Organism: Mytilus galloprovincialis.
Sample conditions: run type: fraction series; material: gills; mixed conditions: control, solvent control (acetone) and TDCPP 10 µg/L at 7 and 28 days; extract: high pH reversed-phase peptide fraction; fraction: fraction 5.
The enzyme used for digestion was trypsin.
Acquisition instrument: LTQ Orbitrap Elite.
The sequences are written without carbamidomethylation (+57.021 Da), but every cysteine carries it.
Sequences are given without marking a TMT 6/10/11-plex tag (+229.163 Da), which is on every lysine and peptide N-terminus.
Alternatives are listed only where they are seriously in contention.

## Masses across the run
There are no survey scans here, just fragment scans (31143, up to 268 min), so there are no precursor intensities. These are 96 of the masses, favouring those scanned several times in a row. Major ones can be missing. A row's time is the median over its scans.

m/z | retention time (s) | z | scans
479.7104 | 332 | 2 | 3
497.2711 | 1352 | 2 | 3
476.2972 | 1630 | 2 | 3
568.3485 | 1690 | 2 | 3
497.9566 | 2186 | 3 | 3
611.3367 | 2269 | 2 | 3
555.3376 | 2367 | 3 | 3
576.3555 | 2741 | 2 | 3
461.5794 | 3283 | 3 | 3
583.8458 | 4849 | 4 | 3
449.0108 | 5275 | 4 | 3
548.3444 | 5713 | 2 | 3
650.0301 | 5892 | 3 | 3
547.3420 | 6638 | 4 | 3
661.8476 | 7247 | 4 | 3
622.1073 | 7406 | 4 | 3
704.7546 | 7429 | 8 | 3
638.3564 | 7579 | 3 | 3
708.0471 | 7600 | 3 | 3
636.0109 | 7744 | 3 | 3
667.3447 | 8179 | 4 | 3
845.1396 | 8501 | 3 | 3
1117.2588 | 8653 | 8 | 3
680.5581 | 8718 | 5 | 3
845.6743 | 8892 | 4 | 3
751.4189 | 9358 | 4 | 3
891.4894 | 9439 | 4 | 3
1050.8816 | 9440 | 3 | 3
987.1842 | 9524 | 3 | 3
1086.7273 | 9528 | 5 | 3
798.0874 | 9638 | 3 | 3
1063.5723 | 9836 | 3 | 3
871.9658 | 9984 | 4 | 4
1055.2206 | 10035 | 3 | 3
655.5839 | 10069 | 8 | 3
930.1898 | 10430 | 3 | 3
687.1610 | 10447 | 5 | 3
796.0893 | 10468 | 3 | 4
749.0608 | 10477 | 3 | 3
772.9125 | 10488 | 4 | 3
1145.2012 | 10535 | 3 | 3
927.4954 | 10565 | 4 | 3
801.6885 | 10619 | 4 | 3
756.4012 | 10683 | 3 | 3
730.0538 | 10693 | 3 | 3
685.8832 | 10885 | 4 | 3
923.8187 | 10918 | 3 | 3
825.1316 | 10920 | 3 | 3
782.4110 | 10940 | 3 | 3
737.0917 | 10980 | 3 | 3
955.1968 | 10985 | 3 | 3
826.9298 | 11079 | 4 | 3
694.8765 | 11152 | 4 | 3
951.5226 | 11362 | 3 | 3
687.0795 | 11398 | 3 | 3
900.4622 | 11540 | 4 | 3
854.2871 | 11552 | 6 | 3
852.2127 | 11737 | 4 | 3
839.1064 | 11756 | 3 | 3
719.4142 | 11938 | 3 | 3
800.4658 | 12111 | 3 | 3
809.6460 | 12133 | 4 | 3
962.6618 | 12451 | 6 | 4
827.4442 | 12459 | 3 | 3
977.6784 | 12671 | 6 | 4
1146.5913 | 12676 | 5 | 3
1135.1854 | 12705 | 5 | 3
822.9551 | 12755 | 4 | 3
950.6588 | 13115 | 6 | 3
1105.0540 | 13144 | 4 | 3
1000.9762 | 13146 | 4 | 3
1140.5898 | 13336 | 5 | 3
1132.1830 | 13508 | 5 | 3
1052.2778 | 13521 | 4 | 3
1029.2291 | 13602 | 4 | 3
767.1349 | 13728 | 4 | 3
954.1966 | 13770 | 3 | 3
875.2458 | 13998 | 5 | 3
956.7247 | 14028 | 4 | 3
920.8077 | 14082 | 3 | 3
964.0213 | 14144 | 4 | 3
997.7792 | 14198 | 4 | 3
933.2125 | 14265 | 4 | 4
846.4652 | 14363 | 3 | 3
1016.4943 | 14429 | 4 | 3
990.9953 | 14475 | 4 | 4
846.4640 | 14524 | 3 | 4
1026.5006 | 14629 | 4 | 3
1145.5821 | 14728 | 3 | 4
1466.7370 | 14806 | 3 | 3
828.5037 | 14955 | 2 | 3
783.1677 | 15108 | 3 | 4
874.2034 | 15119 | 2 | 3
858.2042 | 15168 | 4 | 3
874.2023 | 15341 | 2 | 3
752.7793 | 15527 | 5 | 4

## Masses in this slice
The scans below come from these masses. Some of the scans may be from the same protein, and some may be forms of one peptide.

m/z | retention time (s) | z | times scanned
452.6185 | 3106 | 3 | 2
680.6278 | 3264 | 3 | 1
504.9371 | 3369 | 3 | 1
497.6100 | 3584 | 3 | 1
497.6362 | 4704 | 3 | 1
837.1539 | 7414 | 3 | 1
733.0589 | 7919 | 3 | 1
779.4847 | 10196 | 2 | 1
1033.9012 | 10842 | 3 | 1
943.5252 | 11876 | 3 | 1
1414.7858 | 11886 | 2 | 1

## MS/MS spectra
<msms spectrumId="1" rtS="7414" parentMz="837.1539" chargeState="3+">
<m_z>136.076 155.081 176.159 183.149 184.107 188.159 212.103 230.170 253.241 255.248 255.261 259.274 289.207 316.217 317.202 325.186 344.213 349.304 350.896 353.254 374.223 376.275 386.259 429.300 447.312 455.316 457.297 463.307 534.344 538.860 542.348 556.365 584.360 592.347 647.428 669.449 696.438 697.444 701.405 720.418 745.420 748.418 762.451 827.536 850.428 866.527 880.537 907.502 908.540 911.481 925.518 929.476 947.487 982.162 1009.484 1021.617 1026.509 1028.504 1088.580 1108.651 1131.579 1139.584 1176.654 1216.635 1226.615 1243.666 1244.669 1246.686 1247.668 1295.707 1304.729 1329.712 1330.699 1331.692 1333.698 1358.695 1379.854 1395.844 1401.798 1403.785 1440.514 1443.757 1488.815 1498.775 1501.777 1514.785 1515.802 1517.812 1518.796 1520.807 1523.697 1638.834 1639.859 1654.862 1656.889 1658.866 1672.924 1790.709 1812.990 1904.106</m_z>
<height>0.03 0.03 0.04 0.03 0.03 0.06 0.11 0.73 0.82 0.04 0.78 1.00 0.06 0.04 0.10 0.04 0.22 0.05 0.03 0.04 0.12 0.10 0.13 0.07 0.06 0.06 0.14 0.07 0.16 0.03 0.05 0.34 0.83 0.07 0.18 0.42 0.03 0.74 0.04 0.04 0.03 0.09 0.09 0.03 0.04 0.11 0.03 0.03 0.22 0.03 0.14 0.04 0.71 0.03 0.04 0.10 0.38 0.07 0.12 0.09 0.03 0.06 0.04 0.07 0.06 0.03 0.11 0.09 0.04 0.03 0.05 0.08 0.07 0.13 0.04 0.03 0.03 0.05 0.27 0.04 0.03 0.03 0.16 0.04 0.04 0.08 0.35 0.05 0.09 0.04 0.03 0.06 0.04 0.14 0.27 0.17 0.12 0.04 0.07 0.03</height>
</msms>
Assignment: SGPLIPNISPKPEEESK (99%)
Matched peaks: 230.170: whole tag, 289.207: a_1, 317.202: b_1, 325.186: int(IPN), 374.223: b_2, 376.275: y_1, 463.307: y_2, 542.348: int(SPK), 556.365: a_4, 584.360: b_4, 592.347: y_3, 669.449: a_5, 697.444: b_5, 701.405: y_8++, 850.428: y_5, 866.527: int(PNISPK), 908.540: b_7, 929.476: y_6-H2O, 947.487: y_6, 1021.617: b_8, 1108.651: b_9, 1401.798: y_8

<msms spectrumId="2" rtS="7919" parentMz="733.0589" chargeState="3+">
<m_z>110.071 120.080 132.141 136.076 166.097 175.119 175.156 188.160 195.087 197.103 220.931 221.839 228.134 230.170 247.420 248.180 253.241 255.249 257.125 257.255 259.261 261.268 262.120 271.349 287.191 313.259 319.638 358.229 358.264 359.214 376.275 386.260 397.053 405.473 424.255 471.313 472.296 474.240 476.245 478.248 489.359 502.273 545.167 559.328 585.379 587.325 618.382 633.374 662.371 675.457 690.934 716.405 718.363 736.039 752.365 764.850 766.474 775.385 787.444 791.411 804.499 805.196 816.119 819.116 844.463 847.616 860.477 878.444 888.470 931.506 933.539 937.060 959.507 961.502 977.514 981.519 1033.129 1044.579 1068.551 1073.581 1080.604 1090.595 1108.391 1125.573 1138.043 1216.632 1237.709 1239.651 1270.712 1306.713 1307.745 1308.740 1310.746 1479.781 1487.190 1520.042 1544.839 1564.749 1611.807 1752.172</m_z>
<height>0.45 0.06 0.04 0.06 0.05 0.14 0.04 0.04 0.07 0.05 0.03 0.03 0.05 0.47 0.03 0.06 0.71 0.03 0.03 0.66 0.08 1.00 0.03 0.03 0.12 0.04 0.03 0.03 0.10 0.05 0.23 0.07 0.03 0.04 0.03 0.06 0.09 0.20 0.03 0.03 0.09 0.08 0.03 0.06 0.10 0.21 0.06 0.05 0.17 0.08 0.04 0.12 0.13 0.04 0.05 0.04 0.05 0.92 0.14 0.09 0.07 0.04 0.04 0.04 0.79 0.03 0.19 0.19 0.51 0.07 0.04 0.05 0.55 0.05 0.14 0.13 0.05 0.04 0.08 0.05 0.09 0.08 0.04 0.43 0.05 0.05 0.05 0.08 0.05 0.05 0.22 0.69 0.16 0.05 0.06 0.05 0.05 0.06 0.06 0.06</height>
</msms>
Assignment: EDLMGLAIGSHGATIQQAR (99%)
Matched peaks: 110.071: immonium H, 175.119: y_1, 230.170: whole tag, 359.214: b_1, 474.240: b_2, 502.273: y_4, 559.328: a_3, 587.325: b_3, 716.405: y_6, 718.363: b_4, 775.385: b_5, 787.444: y_7, 844.463: y_8, 860.477: a_6, 888.470: b_6, 931.506: a_7, 959.507: b_7, 981.519: y_9, 1068.551: y_10, 1125.573: y_11

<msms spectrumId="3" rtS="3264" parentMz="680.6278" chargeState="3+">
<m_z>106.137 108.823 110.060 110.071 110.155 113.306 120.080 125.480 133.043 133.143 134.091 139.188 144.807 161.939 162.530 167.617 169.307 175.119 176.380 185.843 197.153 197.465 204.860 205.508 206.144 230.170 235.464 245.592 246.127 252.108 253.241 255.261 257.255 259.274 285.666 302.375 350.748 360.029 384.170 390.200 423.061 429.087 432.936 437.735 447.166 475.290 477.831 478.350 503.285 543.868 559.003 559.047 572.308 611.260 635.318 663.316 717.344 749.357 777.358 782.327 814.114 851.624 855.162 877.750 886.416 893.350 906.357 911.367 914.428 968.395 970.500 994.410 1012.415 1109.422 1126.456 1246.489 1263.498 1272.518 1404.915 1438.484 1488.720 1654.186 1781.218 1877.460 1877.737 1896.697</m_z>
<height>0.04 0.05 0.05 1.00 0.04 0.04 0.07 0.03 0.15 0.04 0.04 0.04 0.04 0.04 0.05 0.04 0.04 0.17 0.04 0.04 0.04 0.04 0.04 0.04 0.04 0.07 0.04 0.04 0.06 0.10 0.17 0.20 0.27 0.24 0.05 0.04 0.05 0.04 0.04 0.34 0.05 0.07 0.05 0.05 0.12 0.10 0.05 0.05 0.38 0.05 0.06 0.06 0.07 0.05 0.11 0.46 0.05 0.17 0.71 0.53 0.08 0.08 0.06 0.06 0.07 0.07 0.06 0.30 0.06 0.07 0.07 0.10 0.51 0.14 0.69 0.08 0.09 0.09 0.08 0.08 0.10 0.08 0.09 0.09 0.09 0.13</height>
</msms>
Assignment: CICNHNTEGNFCER (99%)
Matched peaks: 110.071: immonium H, 120.080: immonium F, 133.043: immonium C(cam), 175.119: y_1, 230.170: whole tag, 252.108: int(NH), 390.200: b_1, 447.166: y_3-NH3, 475.290: a_2, 503.285: b_2, 611.260: y_4, 635.318: a_3, 663.316: b_3, 777.358: b_4, 782.327: y_6, 893.350: y_7-H2O, 911.367: y_7, 994.410: y_8-H2O, 1012.415: y_8, 1109.422: y_9-NH3, 1126.456: y_9, 1246.489: y_10-NH3

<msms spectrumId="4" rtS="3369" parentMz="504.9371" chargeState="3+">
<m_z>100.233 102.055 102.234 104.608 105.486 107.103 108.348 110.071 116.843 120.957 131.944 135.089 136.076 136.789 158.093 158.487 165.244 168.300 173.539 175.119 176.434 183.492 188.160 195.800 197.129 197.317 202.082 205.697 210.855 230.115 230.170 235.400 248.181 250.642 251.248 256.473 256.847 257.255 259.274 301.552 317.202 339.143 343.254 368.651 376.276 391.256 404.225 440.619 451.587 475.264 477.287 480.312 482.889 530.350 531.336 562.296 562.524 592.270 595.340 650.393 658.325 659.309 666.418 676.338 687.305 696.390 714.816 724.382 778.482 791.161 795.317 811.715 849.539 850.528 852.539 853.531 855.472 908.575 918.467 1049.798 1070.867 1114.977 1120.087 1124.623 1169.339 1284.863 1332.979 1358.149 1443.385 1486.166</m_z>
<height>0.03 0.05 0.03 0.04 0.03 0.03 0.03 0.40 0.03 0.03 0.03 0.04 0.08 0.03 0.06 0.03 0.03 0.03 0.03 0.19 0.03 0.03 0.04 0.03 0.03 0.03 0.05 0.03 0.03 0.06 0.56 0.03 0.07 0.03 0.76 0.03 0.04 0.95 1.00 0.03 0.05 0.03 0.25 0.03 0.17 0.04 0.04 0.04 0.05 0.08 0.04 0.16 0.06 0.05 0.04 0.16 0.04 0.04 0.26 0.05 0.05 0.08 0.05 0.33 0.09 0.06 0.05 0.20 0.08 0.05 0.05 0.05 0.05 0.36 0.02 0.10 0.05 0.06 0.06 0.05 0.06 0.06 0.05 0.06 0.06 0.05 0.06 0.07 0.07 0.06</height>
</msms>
Assignment: LHDEINSATQR (99%)
Matched peaks: 102.055: immonium E, 110.071: immonium H, 158.093: y_1-NH3, 175.119: y_1, 230.170: whole tag, 343.254: b_1, 404.225: y_3, 475.264: y_4, 480.312: b_2, 562.296: y_5, 595.340: b_3, 658.325: y_6-H2O, 659.309: y_6-NH3, 676.338: y_6, 696.390: a_4, 724.382: b_4, 918.467: y_8

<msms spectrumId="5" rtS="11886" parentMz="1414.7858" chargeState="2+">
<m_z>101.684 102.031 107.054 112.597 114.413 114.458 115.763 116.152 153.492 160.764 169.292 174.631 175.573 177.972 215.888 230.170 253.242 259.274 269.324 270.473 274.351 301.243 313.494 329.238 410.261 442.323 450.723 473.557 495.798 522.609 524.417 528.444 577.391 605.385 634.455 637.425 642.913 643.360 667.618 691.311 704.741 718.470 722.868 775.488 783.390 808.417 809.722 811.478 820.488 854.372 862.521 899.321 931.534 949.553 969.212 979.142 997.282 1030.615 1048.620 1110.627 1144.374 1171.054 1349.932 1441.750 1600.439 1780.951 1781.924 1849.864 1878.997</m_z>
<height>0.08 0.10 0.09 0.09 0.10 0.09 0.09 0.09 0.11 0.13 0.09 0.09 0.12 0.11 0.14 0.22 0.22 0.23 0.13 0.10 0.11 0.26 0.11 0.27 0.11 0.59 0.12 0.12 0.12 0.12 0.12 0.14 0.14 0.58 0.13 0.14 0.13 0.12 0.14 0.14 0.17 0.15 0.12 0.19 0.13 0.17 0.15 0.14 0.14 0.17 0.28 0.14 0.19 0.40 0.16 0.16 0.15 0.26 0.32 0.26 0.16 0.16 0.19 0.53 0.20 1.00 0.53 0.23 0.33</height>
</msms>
Assignment: VLYIGSSVPLETTEGLEAVQQPLR (90%)
Matched peaks: 230.170: whole tag, 301.243: a_1, 329.238: b_1, 442.323: b_2, 577.391: a_3, 605.385: b_3, 718.470: b_4, 775.488: b_5, 811.478: y_7, 862.521: b_6, 931.534: b_7-H2O, 949.553: b_7, 1030.615: b_8-H2O, 1048.620: b_8, 1110.627: y_10, 1441.750: y_13, 1780.951: y_16

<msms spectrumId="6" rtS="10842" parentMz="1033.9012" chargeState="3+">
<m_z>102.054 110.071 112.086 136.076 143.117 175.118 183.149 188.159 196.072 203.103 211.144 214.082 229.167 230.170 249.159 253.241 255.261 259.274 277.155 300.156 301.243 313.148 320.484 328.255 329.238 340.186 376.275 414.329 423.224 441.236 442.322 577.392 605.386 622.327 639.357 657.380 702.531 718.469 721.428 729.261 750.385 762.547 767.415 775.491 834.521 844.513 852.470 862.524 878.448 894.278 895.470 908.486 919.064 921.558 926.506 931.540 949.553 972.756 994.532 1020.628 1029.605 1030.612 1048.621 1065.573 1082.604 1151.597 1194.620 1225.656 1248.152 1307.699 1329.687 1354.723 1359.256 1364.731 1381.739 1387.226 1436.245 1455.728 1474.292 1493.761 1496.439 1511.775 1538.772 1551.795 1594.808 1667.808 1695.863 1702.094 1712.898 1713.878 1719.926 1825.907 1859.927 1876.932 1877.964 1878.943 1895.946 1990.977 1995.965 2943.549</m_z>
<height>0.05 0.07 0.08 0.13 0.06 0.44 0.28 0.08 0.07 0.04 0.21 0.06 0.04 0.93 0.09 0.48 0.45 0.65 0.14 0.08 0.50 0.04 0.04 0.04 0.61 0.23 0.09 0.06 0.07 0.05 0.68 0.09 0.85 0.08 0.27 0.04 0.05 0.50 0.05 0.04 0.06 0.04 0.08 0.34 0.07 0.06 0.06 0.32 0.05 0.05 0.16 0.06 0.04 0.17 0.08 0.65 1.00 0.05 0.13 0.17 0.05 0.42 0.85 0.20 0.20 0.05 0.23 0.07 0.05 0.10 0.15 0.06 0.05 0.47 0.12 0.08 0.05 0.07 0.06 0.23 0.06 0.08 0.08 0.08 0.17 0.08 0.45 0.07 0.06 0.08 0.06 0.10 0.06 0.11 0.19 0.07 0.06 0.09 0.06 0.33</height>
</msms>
Relative to scan 5, the neutral mass is about 271.12 Da heavier. Shared peaks include that scan's b_1, b_2, b_3, b_4, b_5, b_6, b_7 and b_8. Moved by the same mass: that scan's y_7 to 1082.604 (y_9 here), y_13 to 1712.898 (y_15 here).
Assignment: VLYIGSSVPLETTEGLEAVQQPLRDR (90%)
Matched peaks: 102.054: immonium E, 112.086: immonium R-NH3, 136.076: immonium Y, 175.118: y_1, 183.149: int(PL-CO), 203.103: int(TT), 211.144: int(PL), 230.170: whole tag, 249.159: int(LY-CO), 277.155: int(LY), 300.156: int(EGL), 301.243: a_1, 329.238: b_1, 340.186: int(PLE), 414.329: a_2, 441.236: int(PLET), 442.322: b_2, 577.392: a_3, 605.386: b_3, 639.357: y_5-NH3, 718.469: b_4, 767.415: y_6-NH3, 775.491: b_5, 834.521: a_6, 844.513: b_6-H2O, 862.524: b_6, 895.470: y_7-NH3, 921.558: a_7, 931.540: b_7-H2O, 949.553: b_7, 994.532: y_8-NH3, 1020.628: a_8, 1030.612: b_8-H2O, 1048.621: b_8, 1065.573: y_9-NH3, 1082.604: y_9, 1194.620: y_10-NH3, 1248.152: y_23++, 1307.699: y_11-NH3, 1329.687: y_24++, 1364.731: y_12-NH3, 1493.761: y_13-NH3, 1594.808: y_14-NH3, 1695.863: y_15-NH3, 1712.898: y_15

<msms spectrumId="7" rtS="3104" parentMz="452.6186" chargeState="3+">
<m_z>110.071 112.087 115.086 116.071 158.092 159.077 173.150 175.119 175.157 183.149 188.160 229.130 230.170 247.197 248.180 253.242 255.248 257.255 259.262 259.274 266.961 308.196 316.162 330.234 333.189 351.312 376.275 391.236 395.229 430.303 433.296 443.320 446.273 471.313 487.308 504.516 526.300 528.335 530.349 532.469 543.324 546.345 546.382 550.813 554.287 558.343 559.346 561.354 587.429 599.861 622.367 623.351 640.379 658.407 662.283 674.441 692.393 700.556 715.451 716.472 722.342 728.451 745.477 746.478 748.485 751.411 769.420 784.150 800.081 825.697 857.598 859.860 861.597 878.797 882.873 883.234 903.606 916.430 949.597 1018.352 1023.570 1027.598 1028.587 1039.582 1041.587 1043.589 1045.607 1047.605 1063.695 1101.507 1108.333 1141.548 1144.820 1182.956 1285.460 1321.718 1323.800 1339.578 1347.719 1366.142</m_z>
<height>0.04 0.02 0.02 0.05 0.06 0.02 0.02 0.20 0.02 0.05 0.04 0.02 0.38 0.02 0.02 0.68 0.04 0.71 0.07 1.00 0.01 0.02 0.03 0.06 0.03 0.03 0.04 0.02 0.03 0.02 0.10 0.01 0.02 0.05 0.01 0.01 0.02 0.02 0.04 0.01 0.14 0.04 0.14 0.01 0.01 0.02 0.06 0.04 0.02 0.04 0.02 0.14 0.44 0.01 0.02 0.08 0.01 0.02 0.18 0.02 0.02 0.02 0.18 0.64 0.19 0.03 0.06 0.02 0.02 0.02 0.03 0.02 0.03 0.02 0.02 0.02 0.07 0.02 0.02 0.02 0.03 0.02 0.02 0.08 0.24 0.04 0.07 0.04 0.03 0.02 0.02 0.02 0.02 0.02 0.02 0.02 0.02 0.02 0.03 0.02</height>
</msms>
Assignment: KEPPISAR (99%)
Matched peaks: 112.087: immonium R-NH3, 158.092: y_1-NH3, 175.119: y_1, 229.130: y_2-NH3, 230.170: whole tag, 316.162: y_3-NH3, 333.189: y_3, 446.273: y_4, 526.300: y_5-NH3, 543.324: y_5, 587.429: b_1, 622.367: y_6-H2O, 623.351: y_6-NH3, 640.379: y_6, 716.472: b_2, 751.411: y_7-H2O, 769.420: y_7

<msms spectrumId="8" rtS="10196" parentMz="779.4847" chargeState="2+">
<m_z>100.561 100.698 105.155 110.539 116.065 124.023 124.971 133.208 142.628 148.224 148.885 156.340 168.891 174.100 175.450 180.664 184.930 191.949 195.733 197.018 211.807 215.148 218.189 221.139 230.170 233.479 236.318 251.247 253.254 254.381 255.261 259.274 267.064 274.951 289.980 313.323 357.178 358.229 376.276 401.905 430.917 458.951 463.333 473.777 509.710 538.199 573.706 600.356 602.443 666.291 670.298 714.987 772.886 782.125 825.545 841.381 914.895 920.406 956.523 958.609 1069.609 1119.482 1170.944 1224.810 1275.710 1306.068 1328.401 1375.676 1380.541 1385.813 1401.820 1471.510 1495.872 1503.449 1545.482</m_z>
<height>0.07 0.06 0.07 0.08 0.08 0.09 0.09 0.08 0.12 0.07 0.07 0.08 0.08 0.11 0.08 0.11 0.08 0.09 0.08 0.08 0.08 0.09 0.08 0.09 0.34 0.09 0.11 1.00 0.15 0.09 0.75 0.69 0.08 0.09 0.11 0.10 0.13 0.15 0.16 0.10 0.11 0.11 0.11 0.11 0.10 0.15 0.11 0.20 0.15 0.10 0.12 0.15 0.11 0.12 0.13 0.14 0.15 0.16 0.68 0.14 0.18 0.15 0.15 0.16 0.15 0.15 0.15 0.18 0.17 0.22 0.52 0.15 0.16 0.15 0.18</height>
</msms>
Assignment: QLELQDLLK (90%)
Matched peaks: 230.170: whole tag, 358.229: b_1, 376.276: y_1, 600.356: b_3, 602.443: y_3, 956.523: b_6, 958.609: y_6, 1069.609: b_7

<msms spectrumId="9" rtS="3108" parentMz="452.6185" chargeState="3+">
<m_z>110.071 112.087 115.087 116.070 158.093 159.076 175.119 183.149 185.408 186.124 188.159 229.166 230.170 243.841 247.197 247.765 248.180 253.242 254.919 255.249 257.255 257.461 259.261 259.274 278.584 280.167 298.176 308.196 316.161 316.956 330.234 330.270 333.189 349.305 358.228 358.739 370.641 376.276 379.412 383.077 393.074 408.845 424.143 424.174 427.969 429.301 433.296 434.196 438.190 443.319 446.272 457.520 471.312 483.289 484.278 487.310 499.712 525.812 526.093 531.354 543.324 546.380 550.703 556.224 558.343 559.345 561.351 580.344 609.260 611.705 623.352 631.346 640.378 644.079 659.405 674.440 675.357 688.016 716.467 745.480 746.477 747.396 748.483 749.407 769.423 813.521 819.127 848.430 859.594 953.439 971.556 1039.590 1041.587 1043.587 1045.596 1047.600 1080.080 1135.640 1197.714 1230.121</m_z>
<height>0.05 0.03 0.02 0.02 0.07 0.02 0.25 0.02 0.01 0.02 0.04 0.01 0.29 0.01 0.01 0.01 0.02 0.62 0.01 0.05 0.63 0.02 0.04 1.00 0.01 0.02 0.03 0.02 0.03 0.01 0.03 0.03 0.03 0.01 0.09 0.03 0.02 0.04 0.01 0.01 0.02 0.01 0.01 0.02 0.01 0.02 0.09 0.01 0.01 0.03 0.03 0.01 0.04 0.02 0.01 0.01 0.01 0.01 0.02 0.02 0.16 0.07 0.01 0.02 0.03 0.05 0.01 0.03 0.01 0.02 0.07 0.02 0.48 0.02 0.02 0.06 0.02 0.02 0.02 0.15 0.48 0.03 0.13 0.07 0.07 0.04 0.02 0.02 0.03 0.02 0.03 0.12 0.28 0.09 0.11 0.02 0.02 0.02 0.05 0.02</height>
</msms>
Same precursor as scan 7 and at about the same time. Shared peaks include scan 7's b_2, y_1, y_3, y_4, y_5, y_6 and y_7.
Assignment: KEPPISAR (99%)
Matched peaks: 112.087: immonium R-NH3, 158.093: y_1-NH3, 175.119: y_1, 230.170: whole tag, 316.161: y_3-NH3, 333.189: y_3, 358.739: b_2++, 446.272: y_4, 543.324: y_5, 623.352: y_6-NH3, 640.378: y_6, 716.467: b_2, 769.423: y_7, 813.521: b_3

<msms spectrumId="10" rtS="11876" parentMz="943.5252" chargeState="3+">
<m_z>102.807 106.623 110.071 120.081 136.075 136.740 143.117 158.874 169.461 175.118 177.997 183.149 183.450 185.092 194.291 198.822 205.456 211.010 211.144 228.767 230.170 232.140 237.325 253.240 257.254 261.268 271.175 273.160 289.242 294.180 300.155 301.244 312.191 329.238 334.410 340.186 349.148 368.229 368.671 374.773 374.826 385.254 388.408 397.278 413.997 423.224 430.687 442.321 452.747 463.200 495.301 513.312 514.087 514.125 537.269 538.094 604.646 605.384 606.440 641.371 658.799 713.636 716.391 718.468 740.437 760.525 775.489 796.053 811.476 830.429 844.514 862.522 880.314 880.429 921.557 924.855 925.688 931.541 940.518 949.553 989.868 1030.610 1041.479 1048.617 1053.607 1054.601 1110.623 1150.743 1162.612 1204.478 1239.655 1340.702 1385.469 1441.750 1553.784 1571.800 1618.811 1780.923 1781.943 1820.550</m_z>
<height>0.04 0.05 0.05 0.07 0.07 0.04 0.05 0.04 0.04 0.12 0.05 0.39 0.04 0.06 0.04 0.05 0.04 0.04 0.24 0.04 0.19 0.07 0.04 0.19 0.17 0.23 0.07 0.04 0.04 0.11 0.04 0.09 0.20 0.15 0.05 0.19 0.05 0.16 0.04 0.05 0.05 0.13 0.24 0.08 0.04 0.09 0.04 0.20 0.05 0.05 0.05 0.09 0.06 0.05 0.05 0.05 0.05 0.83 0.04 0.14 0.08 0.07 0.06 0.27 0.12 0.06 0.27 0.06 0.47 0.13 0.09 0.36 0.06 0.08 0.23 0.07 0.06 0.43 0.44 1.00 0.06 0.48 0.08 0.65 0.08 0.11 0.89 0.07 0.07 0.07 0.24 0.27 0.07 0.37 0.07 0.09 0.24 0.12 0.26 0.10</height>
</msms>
Same neutral mass as scan 5, at another charge and at about the same time. Shared peaks include that scan's b_5, b_6, b_7, b_8, y_7, y_10, y_13 and y_16.
Assignment: VLYIGSSVPLETTEGLEAVQQPLR (99%)
Matched peaks: 136.075: immonium Y, 175.118: y_1, 183.149: int(PL-CO), 211.144: int(PL), 230.170: whole tag, 271.175: y_2-NH3, 300.155: int(EGL), 301.244: a_1, 329.238: b_1, 340.186: int(PLE), 368.229: y_3-NH3, 385.254: y_3, 442.321: b_2, 495.301: y_4-H2O, 513.312: y_4, 605.384: b_3, 641.371: y_5, 718.468: b_4, 740.437: y_6, 775.489: b_5, 811.476: y_7, 844.514: b_6-H2O, 862.522: b_6, 921.557: a_7, 931.541: b_7-H2O, 940.518: y_8, 949.553: b_7, 1030.610: b_8-H2O, 1048.617: b_8, 1053.607: y_9, 1110.623: y_10, 1239.655: y_11, 1340.702: y_12, 1441.750: y_13, 1553.784: y_14-NH3, 1780.923: y_16

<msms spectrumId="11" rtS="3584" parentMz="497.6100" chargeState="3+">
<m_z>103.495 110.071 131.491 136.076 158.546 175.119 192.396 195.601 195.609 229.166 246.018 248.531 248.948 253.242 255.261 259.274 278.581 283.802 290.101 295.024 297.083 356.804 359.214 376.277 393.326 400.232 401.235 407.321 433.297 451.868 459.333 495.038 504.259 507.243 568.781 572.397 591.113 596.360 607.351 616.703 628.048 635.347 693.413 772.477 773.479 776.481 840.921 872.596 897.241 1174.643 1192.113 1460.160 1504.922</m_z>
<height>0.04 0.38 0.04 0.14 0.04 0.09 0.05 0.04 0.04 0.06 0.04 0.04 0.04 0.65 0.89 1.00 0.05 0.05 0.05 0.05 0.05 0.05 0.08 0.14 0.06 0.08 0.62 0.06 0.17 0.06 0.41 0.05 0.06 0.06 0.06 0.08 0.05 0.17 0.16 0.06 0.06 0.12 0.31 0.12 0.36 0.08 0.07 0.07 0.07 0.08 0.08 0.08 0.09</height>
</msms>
Assignment: GGGPHYPYGK (99%)
Matched peaks: 110.071: immonium H, 136.076: immonium Y, 376.277: y_1, 401.235: b_3, 433.297: y_2, 596.360: y_3, 607.351: a_5, 635.347: b_5, 693.413: y_4

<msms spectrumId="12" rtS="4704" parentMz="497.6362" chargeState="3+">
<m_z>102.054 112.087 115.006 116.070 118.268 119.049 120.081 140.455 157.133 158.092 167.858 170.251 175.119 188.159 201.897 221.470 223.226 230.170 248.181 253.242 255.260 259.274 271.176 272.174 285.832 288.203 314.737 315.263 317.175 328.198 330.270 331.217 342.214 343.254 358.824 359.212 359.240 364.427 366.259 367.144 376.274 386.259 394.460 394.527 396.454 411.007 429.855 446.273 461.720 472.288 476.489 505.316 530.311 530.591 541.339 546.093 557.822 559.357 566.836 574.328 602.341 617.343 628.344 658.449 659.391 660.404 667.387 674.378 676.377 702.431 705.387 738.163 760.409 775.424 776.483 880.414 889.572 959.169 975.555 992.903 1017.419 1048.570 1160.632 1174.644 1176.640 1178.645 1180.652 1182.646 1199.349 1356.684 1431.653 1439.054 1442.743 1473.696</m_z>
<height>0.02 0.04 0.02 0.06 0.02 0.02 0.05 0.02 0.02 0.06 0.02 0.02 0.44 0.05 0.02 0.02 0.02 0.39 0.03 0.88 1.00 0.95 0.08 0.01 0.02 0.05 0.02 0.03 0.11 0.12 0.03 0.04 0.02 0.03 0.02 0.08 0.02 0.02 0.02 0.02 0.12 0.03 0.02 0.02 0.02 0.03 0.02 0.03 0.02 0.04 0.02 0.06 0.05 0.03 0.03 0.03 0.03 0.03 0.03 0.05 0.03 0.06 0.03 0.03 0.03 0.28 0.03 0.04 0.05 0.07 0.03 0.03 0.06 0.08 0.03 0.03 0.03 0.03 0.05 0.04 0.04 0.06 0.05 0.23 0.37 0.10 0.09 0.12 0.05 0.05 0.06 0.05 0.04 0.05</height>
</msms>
Assignment: EKDTLSALR (99%)
Matched peaks: 102.054: immonium E, 112.087: immonium R-NH3, 158.092: y_1-NH3, 175.119: y_1, 230.170: whole tag, 271.176: y_2-NH3, 288.203: y_2, 331.217: a_1, 342.214: y_3-NH3, 359.212: b_1, 359.240: y_3, 446.273: y_4, 559.357: y_5, 566.836: b_6++, 660.404: y_6, 775.424: y_7

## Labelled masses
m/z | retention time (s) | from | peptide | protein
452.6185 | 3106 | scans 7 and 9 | KEPPISAR | PID domain-containing protein (A0A8B6CF89)
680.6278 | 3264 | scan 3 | CICNHNTEGNFCER | Laminin, gamma 1 (A0A8B6GPC6)
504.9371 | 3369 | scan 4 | LHDEINSATQR | Centriolin (A0A8B6DEI8)
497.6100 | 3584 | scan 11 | GGGPHYPYGK | PID domain-containing protein (A0A8B6CF89)
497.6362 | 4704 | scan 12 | EKDTLSALR | Centriolin (A0A8B6DEI8)
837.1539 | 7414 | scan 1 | SGPLIPNISPKPEEESK | MICOS complex subunit MIC60 (A0A8B6F587)
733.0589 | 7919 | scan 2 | EDLMGLAIGSHGATIQQAR | Fragile X mental retardation protein (A0A8B6G7G7)
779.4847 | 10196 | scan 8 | QLELQDLLK | Centriolin (A0A8B6DEI8)
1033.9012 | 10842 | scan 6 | VLYIGSSVPLETTEGLEAVQQPLRDR | PID domain-containing protein (A0A8B6CF89)
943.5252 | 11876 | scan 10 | VLYIGSSVPLETTEGLEAVQQPLR | PID domain-containing protein (A0A8B6CF89)
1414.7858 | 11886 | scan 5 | VLYIGSSVPLETTEGLEAVQQPLR | PID domain-containing protein (A0A8B6CF89)

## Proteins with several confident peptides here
- Scans 4, 8 and 12: 3 peptides of Centriolin (MGAL_10B019106, A0A8B6DEI8). These scans cover residues 1809-1828 and 2185-2193 of its 2635 residues.
- Scans 5, 6, 7, 9, 10 and 11: 4 peptides of PID domain-containing protein (MGAL_10B082430, A0A8B6CF89). These scans cover residues 17-42, 270-277 and 583-592 of its 686 residues.